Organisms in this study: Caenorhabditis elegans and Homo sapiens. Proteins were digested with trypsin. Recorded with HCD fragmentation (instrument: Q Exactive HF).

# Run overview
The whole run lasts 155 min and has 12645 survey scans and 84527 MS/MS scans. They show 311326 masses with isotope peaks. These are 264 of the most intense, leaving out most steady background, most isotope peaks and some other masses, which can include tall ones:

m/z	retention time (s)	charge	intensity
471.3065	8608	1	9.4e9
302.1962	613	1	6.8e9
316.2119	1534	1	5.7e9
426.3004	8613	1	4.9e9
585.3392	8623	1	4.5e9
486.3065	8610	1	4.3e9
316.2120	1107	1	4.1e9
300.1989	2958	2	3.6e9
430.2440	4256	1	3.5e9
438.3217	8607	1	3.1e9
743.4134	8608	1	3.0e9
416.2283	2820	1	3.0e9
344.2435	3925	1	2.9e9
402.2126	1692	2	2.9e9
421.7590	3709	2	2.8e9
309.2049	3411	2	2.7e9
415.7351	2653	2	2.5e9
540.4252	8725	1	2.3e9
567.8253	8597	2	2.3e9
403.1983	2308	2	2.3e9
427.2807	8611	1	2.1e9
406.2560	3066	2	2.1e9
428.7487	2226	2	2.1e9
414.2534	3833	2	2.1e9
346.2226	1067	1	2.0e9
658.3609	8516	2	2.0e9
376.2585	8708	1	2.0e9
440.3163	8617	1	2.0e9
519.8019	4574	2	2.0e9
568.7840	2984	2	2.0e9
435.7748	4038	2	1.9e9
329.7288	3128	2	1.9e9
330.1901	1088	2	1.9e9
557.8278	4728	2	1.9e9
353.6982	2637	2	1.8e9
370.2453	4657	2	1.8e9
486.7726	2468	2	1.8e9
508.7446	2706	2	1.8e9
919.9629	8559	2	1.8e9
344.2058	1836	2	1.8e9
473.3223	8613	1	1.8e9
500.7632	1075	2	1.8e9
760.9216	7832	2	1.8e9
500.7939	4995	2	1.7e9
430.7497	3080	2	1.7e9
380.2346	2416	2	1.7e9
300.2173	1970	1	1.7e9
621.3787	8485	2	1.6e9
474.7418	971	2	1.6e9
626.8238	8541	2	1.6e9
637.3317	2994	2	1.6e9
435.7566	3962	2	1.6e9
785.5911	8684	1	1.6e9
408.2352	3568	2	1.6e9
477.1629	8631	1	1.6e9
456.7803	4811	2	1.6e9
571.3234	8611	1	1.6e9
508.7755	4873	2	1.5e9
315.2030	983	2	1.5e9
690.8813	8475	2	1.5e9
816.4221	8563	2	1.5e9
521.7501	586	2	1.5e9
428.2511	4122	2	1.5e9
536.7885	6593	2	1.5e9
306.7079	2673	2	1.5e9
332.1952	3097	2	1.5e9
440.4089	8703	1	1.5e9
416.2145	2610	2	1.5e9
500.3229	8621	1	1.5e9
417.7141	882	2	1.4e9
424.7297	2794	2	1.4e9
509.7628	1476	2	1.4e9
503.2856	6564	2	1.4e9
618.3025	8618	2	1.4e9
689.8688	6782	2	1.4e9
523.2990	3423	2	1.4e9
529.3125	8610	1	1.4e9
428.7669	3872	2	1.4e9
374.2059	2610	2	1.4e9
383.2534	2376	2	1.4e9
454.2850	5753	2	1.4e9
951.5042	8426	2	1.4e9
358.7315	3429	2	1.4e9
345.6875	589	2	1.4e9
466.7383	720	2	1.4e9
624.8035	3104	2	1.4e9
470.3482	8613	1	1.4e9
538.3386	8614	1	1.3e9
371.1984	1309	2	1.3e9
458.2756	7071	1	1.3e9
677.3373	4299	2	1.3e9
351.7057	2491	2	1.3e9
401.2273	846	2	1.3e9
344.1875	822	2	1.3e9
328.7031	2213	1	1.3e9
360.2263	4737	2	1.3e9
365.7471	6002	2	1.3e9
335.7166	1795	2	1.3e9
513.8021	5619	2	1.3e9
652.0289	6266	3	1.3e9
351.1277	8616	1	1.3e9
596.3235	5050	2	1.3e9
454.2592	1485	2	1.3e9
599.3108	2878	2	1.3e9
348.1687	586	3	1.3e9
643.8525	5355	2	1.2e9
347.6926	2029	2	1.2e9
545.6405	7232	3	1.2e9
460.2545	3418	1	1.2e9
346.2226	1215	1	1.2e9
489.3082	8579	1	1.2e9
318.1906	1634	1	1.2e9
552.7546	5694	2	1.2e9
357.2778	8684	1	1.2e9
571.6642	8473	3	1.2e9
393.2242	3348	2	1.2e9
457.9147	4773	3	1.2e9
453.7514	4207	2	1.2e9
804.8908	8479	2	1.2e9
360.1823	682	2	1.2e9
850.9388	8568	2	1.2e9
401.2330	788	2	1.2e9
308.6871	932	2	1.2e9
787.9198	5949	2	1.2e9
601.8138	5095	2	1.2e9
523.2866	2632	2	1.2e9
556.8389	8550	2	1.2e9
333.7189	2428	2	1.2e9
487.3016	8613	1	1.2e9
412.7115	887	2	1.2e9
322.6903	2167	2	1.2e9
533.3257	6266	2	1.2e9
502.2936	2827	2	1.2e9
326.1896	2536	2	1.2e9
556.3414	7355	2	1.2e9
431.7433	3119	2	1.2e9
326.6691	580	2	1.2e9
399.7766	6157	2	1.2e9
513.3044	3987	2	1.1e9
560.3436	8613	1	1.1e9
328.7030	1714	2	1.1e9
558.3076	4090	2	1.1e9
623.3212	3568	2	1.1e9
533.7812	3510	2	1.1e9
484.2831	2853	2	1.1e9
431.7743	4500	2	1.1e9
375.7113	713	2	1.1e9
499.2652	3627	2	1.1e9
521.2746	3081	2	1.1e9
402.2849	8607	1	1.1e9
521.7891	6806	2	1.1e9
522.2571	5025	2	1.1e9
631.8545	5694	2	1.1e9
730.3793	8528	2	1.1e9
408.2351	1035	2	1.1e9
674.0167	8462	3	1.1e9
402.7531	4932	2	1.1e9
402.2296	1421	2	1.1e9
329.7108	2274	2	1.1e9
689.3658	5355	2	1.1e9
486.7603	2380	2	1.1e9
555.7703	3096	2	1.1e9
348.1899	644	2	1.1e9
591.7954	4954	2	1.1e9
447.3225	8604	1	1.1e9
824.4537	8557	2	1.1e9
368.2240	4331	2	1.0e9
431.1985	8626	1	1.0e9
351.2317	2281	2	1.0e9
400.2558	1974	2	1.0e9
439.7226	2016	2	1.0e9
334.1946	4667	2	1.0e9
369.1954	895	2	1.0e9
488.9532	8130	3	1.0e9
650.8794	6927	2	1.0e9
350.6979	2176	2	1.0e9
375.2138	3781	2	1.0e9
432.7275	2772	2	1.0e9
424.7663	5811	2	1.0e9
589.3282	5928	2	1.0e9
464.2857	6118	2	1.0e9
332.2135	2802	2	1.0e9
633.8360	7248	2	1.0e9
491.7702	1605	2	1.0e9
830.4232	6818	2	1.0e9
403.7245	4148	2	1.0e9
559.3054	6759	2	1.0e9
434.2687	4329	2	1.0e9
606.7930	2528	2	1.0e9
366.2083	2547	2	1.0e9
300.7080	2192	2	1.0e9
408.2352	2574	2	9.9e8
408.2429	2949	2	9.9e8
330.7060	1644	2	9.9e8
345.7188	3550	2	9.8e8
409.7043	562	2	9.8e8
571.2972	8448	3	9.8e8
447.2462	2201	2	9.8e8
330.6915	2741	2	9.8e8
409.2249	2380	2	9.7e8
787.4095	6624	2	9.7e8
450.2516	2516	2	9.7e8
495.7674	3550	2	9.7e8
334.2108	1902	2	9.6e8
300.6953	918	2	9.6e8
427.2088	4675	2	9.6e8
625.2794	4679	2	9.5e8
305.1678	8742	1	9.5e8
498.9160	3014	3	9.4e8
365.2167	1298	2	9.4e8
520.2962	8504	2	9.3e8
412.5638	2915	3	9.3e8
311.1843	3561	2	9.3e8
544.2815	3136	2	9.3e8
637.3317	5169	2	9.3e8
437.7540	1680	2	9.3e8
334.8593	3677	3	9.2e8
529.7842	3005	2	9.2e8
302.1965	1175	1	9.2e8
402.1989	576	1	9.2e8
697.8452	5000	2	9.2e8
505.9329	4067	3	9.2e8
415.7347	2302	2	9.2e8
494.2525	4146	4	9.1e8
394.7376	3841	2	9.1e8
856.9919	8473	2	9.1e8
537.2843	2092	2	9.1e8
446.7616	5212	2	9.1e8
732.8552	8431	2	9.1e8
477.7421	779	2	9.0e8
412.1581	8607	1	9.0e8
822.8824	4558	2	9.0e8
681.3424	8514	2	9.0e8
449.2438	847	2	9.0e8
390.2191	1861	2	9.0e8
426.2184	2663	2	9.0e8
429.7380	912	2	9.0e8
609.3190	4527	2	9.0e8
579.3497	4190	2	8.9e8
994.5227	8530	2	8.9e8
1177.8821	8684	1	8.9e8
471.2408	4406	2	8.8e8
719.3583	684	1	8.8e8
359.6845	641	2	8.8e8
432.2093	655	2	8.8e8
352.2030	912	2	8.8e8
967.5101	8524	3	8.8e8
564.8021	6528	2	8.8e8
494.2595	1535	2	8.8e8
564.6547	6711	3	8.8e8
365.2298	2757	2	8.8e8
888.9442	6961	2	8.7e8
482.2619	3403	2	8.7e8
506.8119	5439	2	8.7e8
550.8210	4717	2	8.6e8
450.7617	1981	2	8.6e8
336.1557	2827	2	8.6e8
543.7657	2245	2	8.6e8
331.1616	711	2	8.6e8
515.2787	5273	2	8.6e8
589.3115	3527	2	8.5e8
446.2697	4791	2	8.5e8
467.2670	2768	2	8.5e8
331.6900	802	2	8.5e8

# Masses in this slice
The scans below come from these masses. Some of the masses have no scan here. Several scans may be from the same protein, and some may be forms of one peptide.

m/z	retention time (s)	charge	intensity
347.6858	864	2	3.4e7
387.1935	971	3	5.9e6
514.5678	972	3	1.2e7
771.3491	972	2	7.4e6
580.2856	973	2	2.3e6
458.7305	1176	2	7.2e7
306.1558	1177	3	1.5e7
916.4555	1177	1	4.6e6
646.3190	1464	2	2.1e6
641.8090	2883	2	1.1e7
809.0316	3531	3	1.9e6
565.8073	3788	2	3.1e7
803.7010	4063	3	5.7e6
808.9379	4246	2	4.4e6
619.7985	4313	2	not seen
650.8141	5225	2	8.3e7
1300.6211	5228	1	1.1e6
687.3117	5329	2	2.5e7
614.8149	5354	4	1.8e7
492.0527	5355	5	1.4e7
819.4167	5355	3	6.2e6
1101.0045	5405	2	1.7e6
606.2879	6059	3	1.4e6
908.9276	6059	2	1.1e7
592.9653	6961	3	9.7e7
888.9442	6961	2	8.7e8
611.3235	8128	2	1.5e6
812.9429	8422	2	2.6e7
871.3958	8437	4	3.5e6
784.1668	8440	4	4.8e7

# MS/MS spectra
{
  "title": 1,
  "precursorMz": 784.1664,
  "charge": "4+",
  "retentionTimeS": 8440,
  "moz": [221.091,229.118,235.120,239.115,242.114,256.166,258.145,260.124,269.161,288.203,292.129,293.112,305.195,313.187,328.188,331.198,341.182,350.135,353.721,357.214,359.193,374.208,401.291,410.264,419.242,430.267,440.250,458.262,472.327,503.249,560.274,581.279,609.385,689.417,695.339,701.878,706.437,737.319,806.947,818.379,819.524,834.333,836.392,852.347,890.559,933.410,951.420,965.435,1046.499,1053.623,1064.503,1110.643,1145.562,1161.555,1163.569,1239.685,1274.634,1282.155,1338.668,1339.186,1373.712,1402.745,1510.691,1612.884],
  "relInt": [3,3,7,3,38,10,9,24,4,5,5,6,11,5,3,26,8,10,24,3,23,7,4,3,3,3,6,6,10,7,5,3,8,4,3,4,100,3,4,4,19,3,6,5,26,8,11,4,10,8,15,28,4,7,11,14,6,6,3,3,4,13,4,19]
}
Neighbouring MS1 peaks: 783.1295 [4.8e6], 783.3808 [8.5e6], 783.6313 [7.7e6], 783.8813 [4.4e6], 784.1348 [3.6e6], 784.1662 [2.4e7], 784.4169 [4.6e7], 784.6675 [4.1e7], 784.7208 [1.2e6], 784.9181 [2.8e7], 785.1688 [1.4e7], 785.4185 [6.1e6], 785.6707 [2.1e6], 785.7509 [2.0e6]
Rank 1: TTGVVLD(-h2o)SGDGVTHTVPIYEGYALPHAILR 0.30 or TTGVVLDSGD(-h2o)GVTHTVPIYEGYALPHAILR 0.30 or TTGVVLDS(-h2o)GDGVTHTVPIYEGYALPHAILR 0.20
Localization is not certain.
Assignments, assuming the first:
mz,ion
221.091,internal GY
235.120,internal PH
239.115,internal TH
242.114,b3-H2O
256.166,internal GVV
258.145,internal TGV
260.124,b3
288.203,y2
292.129,internal GYA
293.112,internal YE
305.195,y5 2+
331.198,a4
341.182,b4-H2O
350.135,internal YEG
353.721,y6 2+
357.214,internal TGVV
359.193,b4
374.208,internal PIY
401.291,y3
410.264,y7 2+
419.242,internal ALPH
430.267,a5
440.250,b5-H2O
458.262,b5
472.327,y4
503.249,internal PIYE
560.274,internal PIYEG
609.385,y5
689.417,y6-NH3
701.878,y12 2+
706.437,y6
806.947,y14 2+
819.524,y7
890.559,y8
1053.623,y9
1110.643,y10
1239.685,y11
1282.155,y24 2+
1402.745,y12
1612.884,y14

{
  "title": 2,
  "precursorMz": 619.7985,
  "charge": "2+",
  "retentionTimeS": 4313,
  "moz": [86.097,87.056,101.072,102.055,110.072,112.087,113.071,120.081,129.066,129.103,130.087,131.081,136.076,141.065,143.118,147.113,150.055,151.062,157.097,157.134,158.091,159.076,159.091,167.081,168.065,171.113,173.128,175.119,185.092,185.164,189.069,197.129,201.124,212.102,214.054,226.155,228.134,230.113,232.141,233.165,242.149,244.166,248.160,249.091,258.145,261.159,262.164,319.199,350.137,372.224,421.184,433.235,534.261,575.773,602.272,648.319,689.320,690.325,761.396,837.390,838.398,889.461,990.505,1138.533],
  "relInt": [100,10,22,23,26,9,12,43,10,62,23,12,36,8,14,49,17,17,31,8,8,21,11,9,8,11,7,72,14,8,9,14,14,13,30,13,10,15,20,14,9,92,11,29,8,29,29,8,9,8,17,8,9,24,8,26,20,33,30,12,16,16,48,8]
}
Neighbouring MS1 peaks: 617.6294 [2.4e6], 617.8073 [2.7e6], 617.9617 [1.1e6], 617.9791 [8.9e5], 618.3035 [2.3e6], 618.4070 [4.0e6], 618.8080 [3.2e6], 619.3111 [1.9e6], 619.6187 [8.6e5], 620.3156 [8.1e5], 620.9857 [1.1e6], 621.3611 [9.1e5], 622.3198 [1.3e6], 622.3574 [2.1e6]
Rank 1: TM(ox)TQLNIMDR 0.99
Assignments:
mz,ion
86.097,L/I immonium
87.056,N immonium
101.072,Q immonium
112.087,R-NH3 immonium
158.091,y1-NH3
175.119,y1
185.092,b2-CH4SO
249.091,b2
350.137,b3
421.184,y3
534.261,y4
648.319,y5
761.396,y6
889.461,y7
990.505,y8

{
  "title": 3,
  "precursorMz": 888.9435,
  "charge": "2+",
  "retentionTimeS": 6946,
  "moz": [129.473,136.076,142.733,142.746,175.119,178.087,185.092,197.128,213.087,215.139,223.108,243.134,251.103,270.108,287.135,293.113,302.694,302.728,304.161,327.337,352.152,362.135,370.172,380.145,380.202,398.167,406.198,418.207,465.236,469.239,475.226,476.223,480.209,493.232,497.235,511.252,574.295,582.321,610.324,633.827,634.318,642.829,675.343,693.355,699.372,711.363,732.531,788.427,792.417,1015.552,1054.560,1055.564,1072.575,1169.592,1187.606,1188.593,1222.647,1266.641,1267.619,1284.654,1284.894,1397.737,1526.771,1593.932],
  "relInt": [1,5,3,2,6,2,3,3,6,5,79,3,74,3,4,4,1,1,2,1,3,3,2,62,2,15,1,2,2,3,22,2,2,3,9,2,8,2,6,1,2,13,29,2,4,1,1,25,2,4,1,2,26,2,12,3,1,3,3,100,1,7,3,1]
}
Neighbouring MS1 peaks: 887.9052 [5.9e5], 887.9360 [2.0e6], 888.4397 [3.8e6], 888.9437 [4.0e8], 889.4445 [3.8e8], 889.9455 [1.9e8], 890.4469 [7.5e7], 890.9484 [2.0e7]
Rank 1: SYELPDGQVITVGNER 0.99
Assignments:
mz,ion
136.076,Y immonium
175.119,y1
185.092,internal PD-CO
197.128,internal IT-H2O
213.087,internal PD
215.139,internal IT
223.108,a2
243.134,internal EL
251.103,b2
270.108,internal PDG
287.135,y2-NH3
293.113,internal YE
304.161,y2
352.152,a3
362.135,b3-H2O
380.145,b3
398.167,internal PDGQ
406.198,internal YEL
418.207,y3
465.236,a4
475.226,y4
493.232,b4
497.235,internal PDGQV
574.295,y5
610.324,internal PDGQVI
633.827,y12-H2O 2+
634.318,y12-NH3 2+
642.829,y12 2+
675.343,y6
699.372,y13 2+
788.427,y7
1015.552,y9
1054.560,y10-H2O
1055.564,y10-H2O iso1
1072.575,y10
1169.592,y11-H2O
1187.606,y11
1266.641,y12-H2O
1267.619,y12-NH3
1284.654,y12
1397.737,y13
1526.771,y14

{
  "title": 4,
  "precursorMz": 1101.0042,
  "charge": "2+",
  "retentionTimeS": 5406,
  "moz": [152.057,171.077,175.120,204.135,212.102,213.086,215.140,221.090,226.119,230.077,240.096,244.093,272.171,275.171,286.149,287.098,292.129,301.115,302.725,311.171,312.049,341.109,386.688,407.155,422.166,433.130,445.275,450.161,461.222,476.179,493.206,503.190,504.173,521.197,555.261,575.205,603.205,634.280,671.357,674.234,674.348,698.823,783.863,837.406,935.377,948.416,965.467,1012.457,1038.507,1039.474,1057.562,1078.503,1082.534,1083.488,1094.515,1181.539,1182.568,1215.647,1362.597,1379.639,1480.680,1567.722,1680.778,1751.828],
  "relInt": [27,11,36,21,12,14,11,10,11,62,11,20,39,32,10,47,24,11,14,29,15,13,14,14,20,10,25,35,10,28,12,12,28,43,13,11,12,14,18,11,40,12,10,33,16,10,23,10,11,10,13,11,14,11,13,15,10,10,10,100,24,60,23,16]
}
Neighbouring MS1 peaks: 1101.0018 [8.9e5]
Rank 1: NN(deam)GYAISTPTSEQYGGDGIAGK 0.95
Assignments:
mz,ion
204.135,y2
221.090,internal GY
230.077,b2
275.171,y3
287.098,b3
292.129,internal QY
407.155,internal N(deam)GYA
422.166,a4
433.130,b4-NH3
445.275,y5
450.161,b4
493.206,a5
503.190,b5-H2O
504.173,b5-NH3
521.197,b5
634.280,b6
674.348,y8
837.406,y9
965.467,y10
1094.515,y11
1181.539,y12
1362.597,y14-NH3
1379.639,y14
1480.680,y15
1567.722,y16
1751.828,y18

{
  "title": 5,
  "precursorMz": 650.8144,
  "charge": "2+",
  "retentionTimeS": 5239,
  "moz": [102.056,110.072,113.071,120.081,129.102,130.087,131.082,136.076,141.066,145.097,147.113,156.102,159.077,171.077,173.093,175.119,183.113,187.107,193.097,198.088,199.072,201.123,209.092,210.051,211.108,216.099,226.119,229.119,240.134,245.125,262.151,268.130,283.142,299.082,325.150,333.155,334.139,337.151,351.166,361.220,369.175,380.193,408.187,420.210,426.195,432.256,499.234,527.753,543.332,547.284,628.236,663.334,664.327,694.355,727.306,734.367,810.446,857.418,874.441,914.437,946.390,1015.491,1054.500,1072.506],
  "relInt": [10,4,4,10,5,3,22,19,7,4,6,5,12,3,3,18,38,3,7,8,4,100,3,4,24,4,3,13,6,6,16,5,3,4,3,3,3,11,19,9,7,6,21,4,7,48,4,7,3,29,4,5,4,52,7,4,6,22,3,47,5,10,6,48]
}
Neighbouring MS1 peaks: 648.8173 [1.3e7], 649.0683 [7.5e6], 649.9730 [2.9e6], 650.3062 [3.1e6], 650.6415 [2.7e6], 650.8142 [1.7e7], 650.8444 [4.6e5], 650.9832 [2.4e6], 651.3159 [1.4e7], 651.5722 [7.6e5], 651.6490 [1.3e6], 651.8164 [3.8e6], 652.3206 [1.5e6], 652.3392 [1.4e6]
Rank 1: EVGTGYFDAVSR 0.99
Assignments:
mz,ion
102.056,a1
120.081,F immonium
131.082,internal GT-CO
136.076,Y immonium
141.066,internal GT-H2O
159.077,internal GT
175.119,y1
187.107,internal VS
198.088,internal GTG-H2O
201.123,a2
211.108,b2-H2O
216.099,internal GTG
229.119,b2
245.125,y2-NH3
262.151,y2
268.130,b3-H2O
334.139,internal FDA
361.220,y3
369.175,b4-H2O
420.210,y7-H2O 2+
426.195,b5-H2O
432.256,y4
527.753,y10-H2O 2+
547.284,y5
694.355,y6
857.418,y7
914.437,y8
1015.491,y9
1054.500,y10-H2O
1072.506,y10

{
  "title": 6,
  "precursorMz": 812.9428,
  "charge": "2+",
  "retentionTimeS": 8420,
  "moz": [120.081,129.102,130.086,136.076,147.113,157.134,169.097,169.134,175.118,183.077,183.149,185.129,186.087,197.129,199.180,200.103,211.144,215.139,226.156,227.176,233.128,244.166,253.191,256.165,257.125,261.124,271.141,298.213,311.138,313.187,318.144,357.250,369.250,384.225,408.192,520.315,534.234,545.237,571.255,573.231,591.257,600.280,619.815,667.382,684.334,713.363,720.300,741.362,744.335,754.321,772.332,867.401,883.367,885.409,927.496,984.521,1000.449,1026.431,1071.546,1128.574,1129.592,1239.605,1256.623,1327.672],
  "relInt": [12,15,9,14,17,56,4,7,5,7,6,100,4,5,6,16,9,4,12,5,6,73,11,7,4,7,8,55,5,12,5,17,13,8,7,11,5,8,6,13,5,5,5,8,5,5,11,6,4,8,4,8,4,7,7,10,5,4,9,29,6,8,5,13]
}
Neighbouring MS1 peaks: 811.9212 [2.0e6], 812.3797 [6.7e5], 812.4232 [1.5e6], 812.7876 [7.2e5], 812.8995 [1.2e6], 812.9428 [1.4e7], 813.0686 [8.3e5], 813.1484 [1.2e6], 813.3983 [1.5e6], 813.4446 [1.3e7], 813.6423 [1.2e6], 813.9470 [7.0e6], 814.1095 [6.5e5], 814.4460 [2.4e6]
Rank 1: ALIAQGSGPYFYLPK 0.99
Assignments:
mz,ion
120.081,F immonium
129.102,y1-H2O
130.086,y1-NH3
136.076,Y immonium
147.113,y1
157.134,a2
183.149,internal LP-CO
185.129,b2
186.087,internal QG
199.180,internal LI-CO
200.103,internal AQ
211.144,internal LP
226.156,y2-H2O
227.176,internal LI
233.128,internal PY-CO
244.166,y2
257.125,internal AQG
261.124,internal PY
298.213,b3
311.138,internal YF
313.187,internal IAQ
318.144,internal GPY
357.250,y3
369.250,b4
408.192,internal PYF
520.315,y4
571.255,internal PYFY
619.815,y11-H2O 2+
667.382,y5
927.496,y7
984.521,y8
1071.546,y9
1128.574,y10
1239.605,y11-NH3
1256.623,y11
1327.672,y12

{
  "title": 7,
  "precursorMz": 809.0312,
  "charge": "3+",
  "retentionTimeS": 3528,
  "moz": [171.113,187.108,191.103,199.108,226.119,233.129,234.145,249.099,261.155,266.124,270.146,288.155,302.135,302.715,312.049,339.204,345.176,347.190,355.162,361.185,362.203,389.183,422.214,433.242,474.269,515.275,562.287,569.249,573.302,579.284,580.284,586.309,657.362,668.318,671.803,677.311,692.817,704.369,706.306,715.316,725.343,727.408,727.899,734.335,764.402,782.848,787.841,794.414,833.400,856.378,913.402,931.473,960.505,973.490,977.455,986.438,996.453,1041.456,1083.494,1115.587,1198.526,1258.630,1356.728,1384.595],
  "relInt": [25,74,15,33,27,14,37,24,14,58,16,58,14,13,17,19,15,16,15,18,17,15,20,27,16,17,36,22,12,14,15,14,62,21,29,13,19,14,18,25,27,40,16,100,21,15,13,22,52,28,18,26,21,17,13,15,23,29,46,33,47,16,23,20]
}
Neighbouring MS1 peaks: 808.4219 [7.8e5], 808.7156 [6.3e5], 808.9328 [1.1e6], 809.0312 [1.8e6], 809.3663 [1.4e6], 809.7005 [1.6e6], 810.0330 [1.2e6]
Rank 1: HQGVM(ox)VGMGQK(cm)DSYVGDEAQSK 0.75
Assignments:
mz,ion
234.145,y2
249.099,b2-NH3
266.124,b2
302.135,internal K(cm)D
345.176,y3-NH3
362.203,y3
422.214,b4
433.242,y4
562.287,y5
569.249,b5
668.318,b6
671.803,b12 2+
677.311,y6
692.817,y12 2+
706.306,b13-H2O 2+
715.316,b13 2+
725.343,b7
734.335,y7
787.841,b14-H2O 2+
833.400,y8
856.378,b8
913.402,b9
996.453,y9
1041.456,b10
1083.494,y10
1198.526,y11

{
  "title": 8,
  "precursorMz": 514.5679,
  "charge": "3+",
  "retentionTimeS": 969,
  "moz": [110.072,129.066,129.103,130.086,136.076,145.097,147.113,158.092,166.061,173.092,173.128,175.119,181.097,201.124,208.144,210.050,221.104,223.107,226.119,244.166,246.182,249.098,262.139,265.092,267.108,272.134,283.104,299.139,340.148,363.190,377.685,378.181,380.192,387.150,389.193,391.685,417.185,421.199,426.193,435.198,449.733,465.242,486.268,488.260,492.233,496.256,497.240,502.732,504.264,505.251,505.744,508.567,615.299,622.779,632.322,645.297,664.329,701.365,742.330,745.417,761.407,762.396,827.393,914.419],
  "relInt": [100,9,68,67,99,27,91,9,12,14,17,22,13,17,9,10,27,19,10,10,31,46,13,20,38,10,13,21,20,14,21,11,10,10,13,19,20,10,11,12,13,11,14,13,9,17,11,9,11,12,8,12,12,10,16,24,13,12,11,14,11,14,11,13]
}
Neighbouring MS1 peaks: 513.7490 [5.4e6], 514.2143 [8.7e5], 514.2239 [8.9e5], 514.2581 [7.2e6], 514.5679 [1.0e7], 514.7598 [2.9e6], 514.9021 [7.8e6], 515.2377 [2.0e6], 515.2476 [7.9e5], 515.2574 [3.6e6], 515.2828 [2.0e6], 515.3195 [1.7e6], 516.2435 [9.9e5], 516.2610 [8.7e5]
Rank 1: EPAHVEHSYETDK 0.99
Assignments:
mz,ion
110.072,H immonium
129.103,y1-H2O
130.086,y1-NH3
136.076,Y immonium
147.113,y1
173.092,y3-H2O 2+
262.139,y2
363.190,y3
391.685,b7-H2O 2+
417.185,b4-H2O
435.198,b4
492.233,y4
508.567,prec-H2O 3+
622.779,y10 2+
645.297,b6-H2O
742.330,y6

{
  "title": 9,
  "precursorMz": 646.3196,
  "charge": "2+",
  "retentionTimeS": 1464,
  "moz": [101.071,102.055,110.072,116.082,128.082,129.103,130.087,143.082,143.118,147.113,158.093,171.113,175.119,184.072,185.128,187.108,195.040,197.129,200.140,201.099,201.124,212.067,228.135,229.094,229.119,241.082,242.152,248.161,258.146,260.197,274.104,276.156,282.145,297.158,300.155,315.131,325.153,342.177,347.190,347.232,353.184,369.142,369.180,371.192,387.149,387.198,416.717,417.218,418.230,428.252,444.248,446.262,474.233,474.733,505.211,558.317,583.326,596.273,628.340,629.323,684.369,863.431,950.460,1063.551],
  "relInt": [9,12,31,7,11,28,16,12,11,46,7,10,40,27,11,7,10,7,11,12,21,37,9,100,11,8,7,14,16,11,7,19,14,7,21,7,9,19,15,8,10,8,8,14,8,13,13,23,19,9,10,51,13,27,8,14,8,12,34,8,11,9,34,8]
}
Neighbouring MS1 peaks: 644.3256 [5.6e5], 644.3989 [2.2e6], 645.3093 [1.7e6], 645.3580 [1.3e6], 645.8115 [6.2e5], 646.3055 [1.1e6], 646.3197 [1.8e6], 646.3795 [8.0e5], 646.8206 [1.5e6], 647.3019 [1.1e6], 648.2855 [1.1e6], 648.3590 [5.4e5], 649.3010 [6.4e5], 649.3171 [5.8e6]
Rank 1: unidentified

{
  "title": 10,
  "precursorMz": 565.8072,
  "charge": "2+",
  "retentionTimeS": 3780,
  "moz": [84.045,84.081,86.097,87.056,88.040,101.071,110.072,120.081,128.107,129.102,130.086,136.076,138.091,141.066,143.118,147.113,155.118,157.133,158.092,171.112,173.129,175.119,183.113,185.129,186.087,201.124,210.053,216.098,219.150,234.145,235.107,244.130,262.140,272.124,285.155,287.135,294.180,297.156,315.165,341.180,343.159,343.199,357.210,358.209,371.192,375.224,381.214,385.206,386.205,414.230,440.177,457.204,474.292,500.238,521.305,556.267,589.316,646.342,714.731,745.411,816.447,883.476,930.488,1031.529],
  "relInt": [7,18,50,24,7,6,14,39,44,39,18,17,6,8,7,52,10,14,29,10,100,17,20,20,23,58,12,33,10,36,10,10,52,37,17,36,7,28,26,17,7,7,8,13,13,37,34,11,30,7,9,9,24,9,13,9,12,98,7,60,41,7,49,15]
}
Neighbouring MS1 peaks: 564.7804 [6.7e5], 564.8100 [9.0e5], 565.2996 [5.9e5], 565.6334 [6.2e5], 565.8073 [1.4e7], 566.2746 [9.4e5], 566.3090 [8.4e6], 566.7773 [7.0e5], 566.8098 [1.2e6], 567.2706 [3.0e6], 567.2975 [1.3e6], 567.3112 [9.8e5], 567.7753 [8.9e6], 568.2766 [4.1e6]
Rank 1: VTNAVGDVIDK 0.99
Assignments:
mz,ion
84.081,K-NH3 immonium
86.097,L/I immonium
87.056,N immonium
88.040,D immonium
129.102,y1-H2O
130.086,y1-NH3
143.118,internal AV-CO
147.113,y1
158.092,internal NA-CO
171.112,internal AV
173.129,a2
183.113,b2-H2O
186.087,internal NA
201.124,b2
216.098,internal TN
244.130,y2-H2O
262.140,y2
272.124,internal VGD
285.155,internal NAV
287.135,internal TNA
297.156,b3-H2O
315.165,b3
343.159,internal AVGD
357.210,y3-H2O
358.209,a4
371.192,internal VGDV
375.224,y3
385.206,internal GDVI
386.205,b4
474.292,y4
589.316,y5
646.342,y6
745.411,y7
816.447,y8
930.488,y9
1031.529,y10

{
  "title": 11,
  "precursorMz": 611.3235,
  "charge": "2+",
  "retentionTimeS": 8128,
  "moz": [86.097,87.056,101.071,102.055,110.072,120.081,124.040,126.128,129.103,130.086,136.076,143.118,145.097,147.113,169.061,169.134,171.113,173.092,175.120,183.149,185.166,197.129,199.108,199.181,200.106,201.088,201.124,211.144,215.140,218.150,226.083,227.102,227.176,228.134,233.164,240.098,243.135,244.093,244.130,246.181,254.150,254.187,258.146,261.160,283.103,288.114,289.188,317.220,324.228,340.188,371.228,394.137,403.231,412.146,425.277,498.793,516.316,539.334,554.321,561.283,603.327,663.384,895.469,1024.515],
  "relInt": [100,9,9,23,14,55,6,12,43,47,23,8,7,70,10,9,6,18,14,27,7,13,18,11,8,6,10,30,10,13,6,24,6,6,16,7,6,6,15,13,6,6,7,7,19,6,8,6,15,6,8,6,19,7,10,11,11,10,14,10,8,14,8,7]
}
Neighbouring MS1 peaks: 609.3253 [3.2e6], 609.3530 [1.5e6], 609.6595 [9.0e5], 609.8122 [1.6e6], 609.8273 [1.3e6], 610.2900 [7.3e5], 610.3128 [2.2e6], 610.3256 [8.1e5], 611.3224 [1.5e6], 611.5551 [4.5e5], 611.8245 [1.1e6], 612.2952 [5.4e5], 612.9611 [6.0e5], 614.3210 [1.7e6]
Rank 1: unknown

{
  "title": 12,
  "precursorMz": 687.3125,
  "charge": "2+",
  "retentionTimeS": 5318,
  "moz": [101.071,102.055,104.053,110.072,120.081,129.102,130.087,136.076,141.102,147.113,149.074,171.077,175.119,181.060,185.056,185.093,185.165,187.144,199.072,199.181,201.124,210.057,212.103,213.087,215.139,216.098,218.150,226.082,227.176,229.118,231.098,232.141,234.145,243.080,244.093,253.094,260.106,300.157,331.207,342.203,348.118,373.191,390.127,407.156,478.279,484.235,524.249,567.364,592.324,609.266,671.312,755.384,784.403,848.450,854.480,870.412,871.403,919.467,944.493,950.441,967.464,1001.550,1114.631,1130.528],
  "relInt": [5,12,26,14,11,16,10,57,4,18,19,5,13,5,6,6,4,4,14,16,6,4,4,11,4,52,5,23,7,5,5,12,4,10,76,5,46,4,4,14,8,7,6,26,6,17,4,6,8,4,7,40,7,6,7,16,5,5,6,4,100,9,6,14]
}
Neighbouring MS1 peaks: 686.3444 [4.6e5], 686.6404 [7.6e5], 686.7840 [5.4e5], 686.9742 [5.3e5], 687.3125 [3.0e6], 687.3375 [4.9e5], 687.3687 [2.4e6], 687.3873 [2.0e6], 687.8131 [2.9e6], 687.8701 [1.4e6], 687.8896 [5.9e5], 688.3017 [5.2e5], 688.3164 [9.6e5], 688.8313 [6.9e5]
Rank 1: NEYPDYNFVGR 0.99
Assignments:
mz,ion
102.055,E immonium
120.081,F immonium
136.076,Y immonium
175.119,y1
185.093,internal PD-CO
213.087,internal PD
216.098,a2
226.082,b2-H2O
232.141,y2
244.093,b2
331.207,y3
390.127,b3-NH3
407.156,b3
478.279,y4
484.235,y8 2+
524.249,internal YNFV
592.324,y5
755.384,y6
870.412,y7
950.441,y8-NH3
967.464,y8
1130.528,y9

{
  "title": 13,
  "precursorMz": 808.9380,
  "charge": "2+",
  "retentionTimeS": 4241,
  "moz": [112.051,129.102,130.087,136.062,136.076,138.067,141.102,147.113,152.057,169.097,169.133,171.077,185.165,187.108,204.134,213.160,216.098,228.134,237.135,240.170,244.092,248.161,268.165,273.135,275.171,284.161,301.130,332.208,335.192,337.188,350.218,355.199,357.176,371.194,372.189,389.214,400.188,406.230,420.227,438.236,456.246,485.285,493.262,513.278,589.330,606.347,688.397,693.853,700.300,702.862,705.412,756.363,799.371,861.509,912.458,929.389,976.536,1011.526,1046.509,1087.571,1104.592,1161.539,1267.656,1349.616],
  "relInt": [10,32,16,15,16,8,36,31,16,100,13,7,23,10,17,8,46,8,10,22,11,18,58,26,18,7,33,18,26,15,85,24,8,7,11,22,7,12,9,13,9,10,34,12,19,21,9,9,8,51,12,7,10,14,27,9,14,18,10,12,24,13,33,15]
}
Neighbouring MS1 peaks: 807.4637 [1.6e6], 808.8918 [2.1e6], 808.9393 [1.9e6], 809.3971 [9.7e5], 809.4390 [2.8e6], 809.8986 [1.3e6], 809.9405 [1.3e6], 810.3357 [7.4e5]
Rank 1: LVHYQDGVVISASTK 0.99
Assignments:
mz,ion
129.102,y1-H2O
130.087,y1-NH3
136.076,Y immonium
147.113,y1
185.165,a2
213.160,b2
216.098,internal QD-CO
237.135,internal VH
244.092,internal QD
248.161,y2
273.135,internal HY-CO
301.130,internal HY
332.208,b3-H2O
335.192,y3
350.218,b3
371.194,internal DGVV
406.230,y4
485.285,a4
493.262,y5
513.278,b4
606.347,y6
693.853,y13-H2O 2+
702.862,y13 2+
705.412,y7
756.363,b6
861.509,y9
912.458,b8
976.536,y10
1011.526,b9
1087.571,y11-NH3
1104.592,y11
1267.656,y12

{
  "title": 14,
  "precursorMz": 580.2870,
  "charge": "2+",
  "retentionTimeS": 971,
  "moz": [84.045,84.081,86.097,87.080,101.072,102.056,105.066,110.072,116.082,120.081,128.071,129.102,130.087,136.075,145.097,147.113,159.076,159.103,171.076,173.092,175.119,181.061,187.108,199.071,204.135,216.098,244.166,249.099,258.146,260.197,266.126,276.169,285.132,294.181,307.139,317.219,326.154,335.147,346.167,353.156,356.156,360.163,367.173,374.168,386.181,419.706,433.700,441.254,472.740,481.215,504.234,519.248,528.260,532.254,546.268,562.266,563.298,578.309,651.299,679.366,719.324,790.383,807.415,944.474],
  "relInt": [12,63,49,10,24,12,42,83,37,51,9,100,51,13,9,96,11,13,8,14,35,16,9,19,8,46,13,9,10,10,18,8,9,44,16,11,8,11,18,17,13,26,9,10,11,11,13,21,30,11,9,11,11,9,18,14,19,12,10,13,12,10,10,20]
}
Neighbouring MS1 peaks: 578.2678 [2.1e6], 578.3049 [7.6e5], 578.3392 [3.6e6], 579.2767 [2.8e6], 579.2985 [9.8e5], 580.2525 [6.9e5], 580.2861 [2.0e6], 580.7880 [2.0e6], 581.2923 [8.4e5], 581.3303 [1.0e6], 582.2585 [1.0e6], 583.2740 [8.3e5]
Rank 1: SQHQTHFFK 0.99
Assignments:
mz,ion
84.045,Q-NH3 immonium
84.081,K-NH3 immonium
101.072,Q immonium
110.072,H immonium
120.081,F immonium
129.102,y1-H2O
130.087,y1-NH3
147.113,y1
199.071,b2-NH3
216.098,b2
266.126,internal QH
276.169,y2-H2O
294.181,y2
335.147,b3-H2O
353.156,b3
360.163,b6 2+
367.173,internal HQT
386.181,internal THF
433.700,b7 2+
441.254,y3
472.740,y7 2+
481.215,b4
504.234,internal HQTH
528.260,y8-NH3 2+
578.309,y4
719.324,b6
790.383,y6-NH3
807.415,y6
944.474,y7

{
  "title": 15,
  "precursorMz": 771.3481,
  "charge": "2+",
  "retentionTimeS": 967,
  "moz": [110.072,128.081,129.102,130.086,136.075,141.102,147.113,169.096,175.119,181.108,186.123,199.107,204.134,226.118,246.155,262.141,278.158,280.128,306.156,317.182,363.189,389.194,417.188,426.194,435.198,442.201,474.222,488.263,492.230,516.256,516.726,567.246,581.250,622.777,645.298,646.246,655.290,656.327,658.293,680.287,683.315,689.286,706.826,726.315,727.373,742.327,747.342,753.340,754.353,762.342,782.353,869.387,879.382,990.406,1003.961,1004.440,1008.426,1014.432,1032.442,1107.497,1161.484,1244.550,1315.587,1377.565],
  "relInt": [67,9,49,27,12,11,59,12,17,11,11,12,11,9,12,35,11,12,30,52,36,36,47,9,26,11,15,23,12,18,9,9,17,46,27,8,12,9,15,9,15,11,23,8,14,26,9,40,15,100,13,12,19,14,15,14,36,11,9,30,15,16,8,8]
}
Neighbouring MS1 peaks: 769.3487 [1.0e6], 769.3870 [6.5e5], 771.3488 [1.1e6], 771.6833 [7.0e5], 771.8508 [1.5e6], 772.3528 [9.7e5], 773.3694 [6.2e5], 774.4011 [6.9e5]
The same neutral mass as scan 8, in a different charge state and at about the same time. Recurring here: that scan's b4, y1, y2, y3, y4, y6 and y10 2+.
Rank 1: EPAHVEHSYETDK 0.99
Assignments:
mz,ion
110.072,H immonium
129.102,y1-H2O
130.086,y1-NH3
136.075,Y immonium
141.102,internal PA-CO
147.113,y1
169.096,internal PA
199.107,a2
262.141,y2
280.128,b3-H2O
306.156,internal PAH
363.189,y3
417.188,b4-H2O
435.198,b4
474.222,y4-H2O
492.230,y4
516.256,b5-H2O
516.726,b9-H2O 2+
581.250,b10-H2O 2+
622.777,y10 2+
645.298,b6-H2O
655.290,y5
658.293,y11 2+
689.286,b12-H2O 2+
706.826,y12 2+
742.327,y6
762.342,prec-H2O 2+
782.353,b7-H2O
869.387,b8-H2O
879.382,y7
990.406,y8-H2O
1008.426,y8
1032.442,b9-H2O
1107.497,y9
1161.484,b10-H2O
1244.550,y10
1315.587,y11
1377.565,b12-H2O

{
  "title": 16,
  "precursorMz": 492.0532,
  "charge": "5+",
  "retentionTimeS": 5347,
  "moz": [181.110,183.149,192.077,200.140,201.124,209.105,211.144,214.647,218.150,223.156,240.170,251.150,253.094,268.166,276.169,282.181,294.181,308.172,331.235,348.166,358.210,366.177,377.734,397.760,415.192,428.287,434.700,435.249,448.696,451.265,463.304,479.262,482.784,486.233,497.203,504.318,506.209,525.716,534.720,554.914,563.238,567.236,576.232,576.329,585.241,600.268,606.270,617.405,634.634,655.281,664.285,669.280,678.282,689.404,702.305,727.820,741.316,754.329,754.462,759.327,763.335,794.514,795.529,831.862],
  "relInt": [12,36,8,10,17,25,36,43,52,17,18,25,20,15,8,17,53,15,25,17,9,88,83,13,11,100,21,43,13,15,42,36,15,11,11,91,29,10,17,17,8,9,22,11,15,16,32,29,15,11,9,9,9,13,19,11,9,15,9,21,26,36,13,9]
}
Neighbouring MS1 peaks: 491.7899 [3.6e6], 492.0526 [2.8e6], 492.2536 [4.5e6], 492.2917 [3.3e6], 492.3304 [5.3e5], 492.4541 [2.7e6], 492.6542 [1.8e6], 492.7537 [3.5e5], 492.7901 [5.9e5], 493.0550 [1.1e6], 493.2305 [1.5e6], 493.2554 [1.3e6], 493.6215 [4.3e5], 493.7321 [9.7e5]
Rank 1: EREATDGHDGTWVAHPGLVPLAK 0.99
Assignments:
mz,ion
200.140,y2-H2O
201.124,y2-NH3
214.647,y4 2+
218.150,y2
268.166,internal PGL
282.181,internal PLA
308.172,internal VAH
331.235,y3
397.760,y8 2+
415.192,b3
428.287,y4
448.696,b8 2+
486.233,b4
497.203,b9-H2O 2+
506.209,b9 2+
525.716,b10-H2O 2+
534.720,b10 2+
554.914,b15 3+
576.232,b11-H2O 2+
585.241,b11 2+
606.270,b17 3+
669.280,b12-H2O 2+
678.282,b12 2+
702.305,b6
727.820,b13 2+
741.316,b7-H2O
754.329,b14-H2O 2+
759.327,b7
763.335,b14 2+
794.514,y8
831.862,b15 2+

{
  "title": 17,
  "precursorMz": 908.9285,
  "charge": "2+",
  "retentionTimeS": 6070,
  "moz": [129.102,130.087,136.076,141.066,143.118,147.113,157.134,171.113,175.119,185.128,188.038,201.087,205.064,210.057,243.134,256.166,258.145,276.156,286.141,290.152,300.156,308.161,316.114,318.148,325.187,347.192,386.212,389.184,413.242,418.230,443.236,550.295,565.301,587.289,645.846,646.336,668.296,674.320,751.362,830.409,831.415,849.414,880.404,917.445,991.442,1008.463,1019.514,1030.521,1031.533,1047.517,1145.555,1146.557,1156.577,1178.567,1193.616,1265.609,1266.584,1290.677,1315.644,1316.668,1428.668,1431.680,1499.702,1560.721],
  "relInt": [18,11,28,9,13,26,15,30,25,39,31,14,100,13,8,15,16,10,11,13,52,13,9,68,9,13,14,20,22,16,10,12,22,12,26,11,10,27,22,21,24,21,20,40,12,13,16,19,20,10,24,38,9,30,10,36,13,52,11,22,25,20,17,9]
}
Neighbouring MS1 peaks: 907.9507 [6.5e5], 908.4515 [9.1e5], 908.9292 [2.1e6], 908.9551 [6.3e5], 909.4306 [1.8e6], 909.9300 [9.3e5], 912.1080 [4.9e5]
Rank 1: GM(ox)LAYSGLQEGEFAAEK 0.99
Assignments:
mz,ion
129.102,y1-H2O
130.087,y1-NH3
136.076,Y immonium
141.066,b2-CH4SO
147.113,y1
205.064,b2
258.145,y2-H2O
276.156,y2
290.152,a3
316.114,internal EGE
318.148,b3
325.187,b4-CH4SO
347.192,y3
389.184,b4
418.230,y4
565.301,y5
751.362,y7
880.404,y8
991.442,y9-NH3
1008.463,y9
1178.567,y11
1265.609,y12
1428.668,y13
1499.702,y14

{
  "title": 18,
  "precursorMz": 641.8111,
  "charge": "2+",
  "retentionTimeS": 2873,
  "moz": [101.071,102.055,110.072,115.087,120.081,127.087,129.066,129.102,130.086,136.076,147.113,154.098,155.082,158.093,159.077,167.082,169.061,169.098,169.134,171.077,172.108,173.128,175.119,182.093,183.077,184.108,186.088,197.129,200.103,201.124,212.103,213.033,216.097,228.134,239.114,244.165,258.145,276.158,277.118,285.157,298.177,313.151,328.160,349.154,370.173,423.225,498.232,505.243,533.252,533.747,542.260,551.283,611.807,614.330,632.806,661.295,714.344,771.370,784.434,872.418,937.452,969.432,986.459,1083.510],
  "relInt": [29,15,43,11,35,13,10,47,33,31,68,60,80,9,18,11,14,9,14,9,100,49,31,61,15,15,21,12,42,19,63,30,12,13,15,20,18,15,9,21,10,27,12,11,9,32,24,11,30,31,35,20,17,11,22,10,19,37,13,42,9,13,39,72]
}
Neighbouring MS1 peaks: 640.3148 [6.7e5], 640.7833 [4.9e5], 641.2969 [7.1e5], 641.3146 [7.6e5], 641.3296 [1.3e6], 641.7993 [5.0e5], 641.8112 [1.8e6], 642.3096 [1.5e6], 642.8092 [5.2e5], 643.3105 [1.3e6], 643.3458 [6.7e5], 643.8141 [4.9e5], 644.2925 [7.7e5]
Rank 1: QAPNTGYQFEK 0.99
Assignments:
mz,ion
101.071,a1
102.055,E immonium
120.081,F immonium
129.102,y1-H2O
130.086,y1-NH3
136.076,Y immonium
147.113,y1
159.077,internal TG
169.098,internal AP
172.108,a2
182.093,b2-H2O
183.077,b2-NH3
184.108,internal PN-CO
200.103,b2
212.103,internal PN
216.097,internal NT
258.145,y2-H2O
276.158,y2
277.118,internal FE
313.151,internal PNT
370.173,internal PNTG
423.225,y3
533.252,y9-H2O 2+
533.747,y9-NH3 2+
542.260,y9 2+
551.283,y4
632.806,prec-H2O 2+
661.295,internal PNTGYQ
714.344,y5
771.370,y6
872.418,y7
969.432,y8-NH3
986.459,y8
1083.510,y9

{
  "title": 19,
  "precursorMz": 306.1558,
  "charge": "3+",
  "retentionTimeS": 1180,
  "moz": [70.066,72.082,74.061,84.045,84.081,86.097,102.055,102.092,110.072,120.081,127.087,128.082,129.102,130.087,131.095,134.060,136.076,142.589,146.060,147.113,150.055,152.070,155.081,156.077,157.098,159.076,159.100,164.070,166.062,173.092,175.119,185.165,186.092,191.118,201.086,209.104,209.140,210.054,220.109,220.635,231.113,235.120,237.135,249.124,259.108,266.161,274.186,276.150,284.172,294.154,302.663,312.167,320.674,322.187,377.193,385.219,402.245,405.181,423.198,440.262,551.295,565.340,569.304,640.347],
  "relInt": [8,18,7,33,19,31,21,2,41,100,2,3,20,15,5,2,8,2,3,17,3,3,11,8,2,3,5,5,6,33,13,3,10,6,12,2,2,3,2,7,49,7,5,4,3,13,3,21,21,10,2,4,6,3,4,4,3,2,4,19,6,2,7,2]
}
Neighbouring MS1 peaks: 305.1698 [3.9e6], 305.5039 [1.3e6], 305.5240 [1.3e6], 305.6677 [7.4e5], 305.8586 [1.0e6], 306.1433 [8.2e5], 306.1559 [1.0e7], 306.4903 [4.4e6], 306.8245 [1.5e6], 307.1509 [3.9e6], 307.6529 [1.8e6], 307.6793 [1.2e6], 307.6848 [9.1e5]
Rank 1: EFAEGVHK 0.99
Assignments:
mz,ion
72.082,V immonium
74.061,y1 2+
84.045,E-H2O immonium
84.081,K-NH3 immonium
102.055,a1
110.072,H immonium
120.081,F immonium
129.102,y1-H2O
130.087,y1-NH3
142.589,y2 2+
147.113,y1
157.098,internal GV
173.092,internal AE-CO
201.086,internal AE
209.140,internal VH-CO
220.635,y4 2+
237.135,internal VH
249.124,a2
259.108,b2-H2O
266.161,y2-H2O
276.150,y5-H2O 2+
284.172,y2
294.154,internal GVH
320.674,y6 2+
423.198,internal EGVH
440.262,y4
551.295,y5-H2O
569.304,y5
640.347,y6

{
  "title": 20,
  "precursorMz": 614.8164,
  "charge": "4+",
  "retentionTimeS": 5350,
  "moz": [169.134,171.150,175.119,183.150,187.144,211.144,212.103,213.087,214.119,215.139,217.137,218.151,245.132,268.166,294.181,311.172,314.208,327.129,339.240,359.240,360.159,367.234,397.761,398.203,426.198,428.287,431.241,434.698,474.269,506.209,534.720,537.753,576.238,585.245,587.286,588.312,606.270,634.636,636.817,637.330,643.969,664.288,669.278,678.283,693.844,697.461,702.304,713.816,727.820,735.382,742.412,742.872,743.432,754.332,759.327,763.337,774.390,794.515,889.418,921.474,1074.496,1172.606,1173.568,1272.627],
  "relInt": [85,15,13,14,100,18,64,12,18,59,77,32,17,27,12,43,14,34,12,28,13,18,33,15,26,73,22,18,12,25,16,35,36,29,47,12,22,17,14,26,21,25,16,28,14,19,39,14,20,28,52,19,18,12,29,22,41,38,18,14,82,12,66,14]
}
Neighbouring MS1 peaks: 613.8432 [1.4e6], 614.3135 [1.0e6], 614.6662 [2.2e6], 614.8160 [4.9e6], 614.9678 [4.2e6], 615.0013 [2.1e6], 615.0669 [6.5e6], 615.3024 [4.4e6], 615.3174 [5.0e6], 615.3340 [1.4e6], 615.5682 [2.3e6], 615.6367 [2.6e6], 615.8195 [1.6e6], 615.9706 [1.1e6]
Same neutral mass as scan 16, at another charge and at about the same time. The peaks in common include scan 16's b12 2+, b13 2+, b14 2+, b17 3+, y2, y4, y8 and y8 2+.
Rank 1: EREATDGHDGTWVAHPGLVPLAK 0.99
Assignments:
mz,ion
218.151,y2
268.166,internal PGL
314.208,y3-NH3
367.234,internal PGLV
397.761,y8 2+
428.287,y4
506.209,b9 2+
534.720,b10 2+
576.238,b11-H2O 2+
585.245,b11 2+
587.286,b5
606.270,b17 3+
643.969,b18 3+
669.278,b12-H2O 2+
678.283,b12 2+
697.461,y7
702.304,b6
727.820,b13 2+
754.332,b14-H2O 2+
759.327,b7
763.337,b14 2+
794.515,y8

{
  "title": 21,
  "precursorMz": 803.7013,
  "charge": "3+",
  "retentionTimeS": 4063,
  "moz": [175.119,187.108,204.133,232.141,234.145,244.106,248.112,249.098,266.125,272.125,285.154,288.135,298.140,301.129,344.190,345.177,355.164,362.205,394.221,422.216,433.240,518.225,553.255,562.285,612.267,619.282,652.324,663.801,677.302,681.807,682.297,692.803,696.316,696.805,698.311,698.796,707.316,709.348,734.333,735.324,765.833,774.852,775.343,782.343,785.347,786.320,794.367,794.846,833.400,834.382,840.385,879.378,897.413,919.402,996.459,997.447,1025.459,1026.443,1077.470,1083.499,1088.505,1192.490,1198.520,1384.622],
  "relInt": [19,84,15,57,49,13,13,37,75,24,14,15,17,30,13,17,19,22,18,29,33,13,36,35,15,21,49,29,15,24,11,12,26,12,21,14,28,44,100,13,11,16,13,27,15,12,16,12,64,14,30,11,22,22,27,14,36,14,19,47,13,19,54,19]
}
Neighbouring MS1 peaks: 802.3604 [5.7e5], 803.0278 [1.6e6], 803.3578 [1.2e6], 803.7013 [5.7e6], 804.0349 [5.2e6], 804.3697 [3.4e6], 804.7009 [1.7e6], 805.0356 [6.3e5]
Rank 1: HQGVMVGMGQK(cm)DSYVGDEAQSK 0.75
Assignments:
mz,ion
234.145,y2
248.112,b2-H2O
249.098,b2-NH3
266.125,b2
272.125,internal VGD
285.154,internal QGV
288.135,internal GVM
344.190,y3-H2O
345.177,y3-NH3
362.205,y3
394.221,a4
422.216,b4
433.240,y4
553.255,b5
562.285,y5
652.324,b6
663.801,b12 2+
677.302,y6
692.803,y12 2+
696.316,y19 3+
698.311,b13-H2O 2+
698.796,b13-NH3 2+
707.316,b13 2+
709.348,b7
734.333,y7
785.347,y14 2+
833.400,y8
840.385,b8
879.378,y16 2+
897.413,b9
996.459,y9
1025.459,b10
1083.499,y10
1198.520,y11
1384.622,y12

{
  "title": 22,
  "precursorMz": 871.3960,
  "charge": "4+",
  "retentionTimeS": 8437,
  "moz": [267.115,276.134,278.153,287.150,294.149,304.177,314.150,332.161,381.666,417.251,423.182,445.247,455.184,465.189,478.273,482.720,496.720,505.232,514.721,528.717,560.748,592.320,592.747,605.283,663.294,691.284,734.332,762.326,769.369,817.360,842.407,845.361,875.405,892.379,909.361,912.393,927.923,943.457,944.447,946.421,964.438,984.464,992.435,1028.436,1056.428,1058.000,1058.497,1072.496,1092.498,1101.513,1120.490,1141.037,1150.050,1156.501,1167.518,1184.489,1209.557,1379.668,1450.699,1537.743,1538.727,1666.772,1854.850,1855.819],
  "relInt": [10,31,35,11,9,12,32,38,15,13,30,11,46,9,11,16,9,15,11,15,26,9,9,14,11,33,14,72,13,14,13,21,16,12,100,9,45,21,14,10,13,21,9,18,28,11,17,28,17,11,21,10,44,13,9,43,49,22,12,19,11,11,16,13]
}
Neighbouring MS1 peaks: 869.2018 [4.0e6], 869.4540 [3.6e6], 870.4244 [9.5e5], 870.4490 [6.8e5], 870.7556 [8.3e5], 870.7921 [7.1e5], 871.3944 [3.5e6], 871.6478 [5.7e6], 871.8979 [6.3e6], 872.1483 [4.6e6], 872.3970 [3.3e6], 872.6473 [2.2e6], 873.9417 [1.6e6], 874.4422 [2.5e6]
Rank 1: unknown

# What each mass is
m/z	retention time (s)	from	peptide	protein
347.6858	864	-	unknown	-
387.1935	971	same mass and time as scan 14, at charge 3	SQHQTHFFK	mrpl-18
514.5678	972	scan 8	EPAHVEHSYETDK	mrpl-18
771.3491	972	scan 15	EPAHVEHSYETDK	mrpl-18
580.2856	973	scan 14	SQHQTHFFK	mrpl-18
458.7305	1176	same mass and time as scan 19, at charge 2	EFAEGVHK	icl-1
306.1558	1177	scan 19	EFAEGVHK	icl-1
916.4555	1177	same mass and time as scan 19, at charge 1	EFAEGVHK	icl-1
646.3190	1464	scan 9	unknown	-
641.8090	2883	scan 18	QAPNTGYQFEK	mrpl-18
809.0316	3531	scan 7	HQGVM(ox)VGMGQK(cm)DSYVGDEAQSK (uncertain)	act-1 (or a close relative), if the peptide is right
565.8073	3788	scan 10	VTNAVGDVIDK	bckd-1A
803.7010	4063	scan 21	HQGVMVGMGQK(cm)DSYVGDEAQSK (uncertain)	act-1 (or a close relative), if the peptide is right
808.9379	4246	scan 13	LVHYQDGVVISASTK	mrpl-18
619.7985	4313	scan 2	TM(ox)TQLNIMDR	bckd-1A
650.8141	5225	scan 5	EVGTGYFDAVSR	icl-1
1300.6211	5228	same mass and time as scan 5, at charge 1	EVGTGYFDAVSR	icl-1
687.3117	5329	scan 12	NEYPDYNFVGR	gld-1
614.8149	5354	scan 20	EREATDGHDGTWVAHPGLVPLAK	icl-1
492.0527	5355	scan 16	EREATDGHDGTWVAHPGLVPLAK	icl-1
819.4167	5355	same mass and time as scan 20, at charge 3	EREATDGHDGTWVAHPGLVPLAK	icl-1
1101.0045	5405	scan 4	NN(deam)GYAISTPTSEQYGGDGIAGK	bckd-1A
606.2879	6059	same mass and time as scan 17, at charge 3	GM(ox)LAYSGLQEGEFAAEK	icl-1
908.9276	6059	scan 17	GM(ox)LAYSGLQEGEFAAEK	icl-1
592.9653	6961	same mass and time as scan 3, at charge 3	SYELPDGQVITVGNER	act-1 (or a close relative)
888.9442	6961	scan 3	SYELPDGQVITVGNER	act-1 (or a close relative)
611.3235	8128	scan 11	unknown	-
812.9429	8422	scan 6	ALIAQGSGPYFYLPK	icl-1
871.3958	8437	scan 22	unknown	-
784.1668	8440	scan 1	TTGVVLD(-h2o)SGDGVTHTVPIYEGYALPHAILR (only a guess)	act-1 (or a close relative), if the peptide is right

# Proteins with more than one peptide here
- Scans 2, 4 and 10: 3 peptides of 2-oxoisovalerate dehydrogenase subunit alpha, mitochondrial (bckd-1A, O45924). These scans cover residues 64-74, 91-100 and 250-271 of its 431 residues.
- Scans 5, 6, 16, 17, 19 and 20: 5 peptides of Bifunctional glyoxylate cycle protein (icl-1, Q10663). These scans cover residues 299-306, 372-388, 399-410, 636-650 and 790-812 of its 968 residues.
- Scans 8, 13, 14, 15 and 18: 4 peptides of Large ribosomal subunit protein uL18m (mrpl-18, P34378). These scans cover residues 23-33, 57-71, 119-127 and 138-150 of its 170 residues.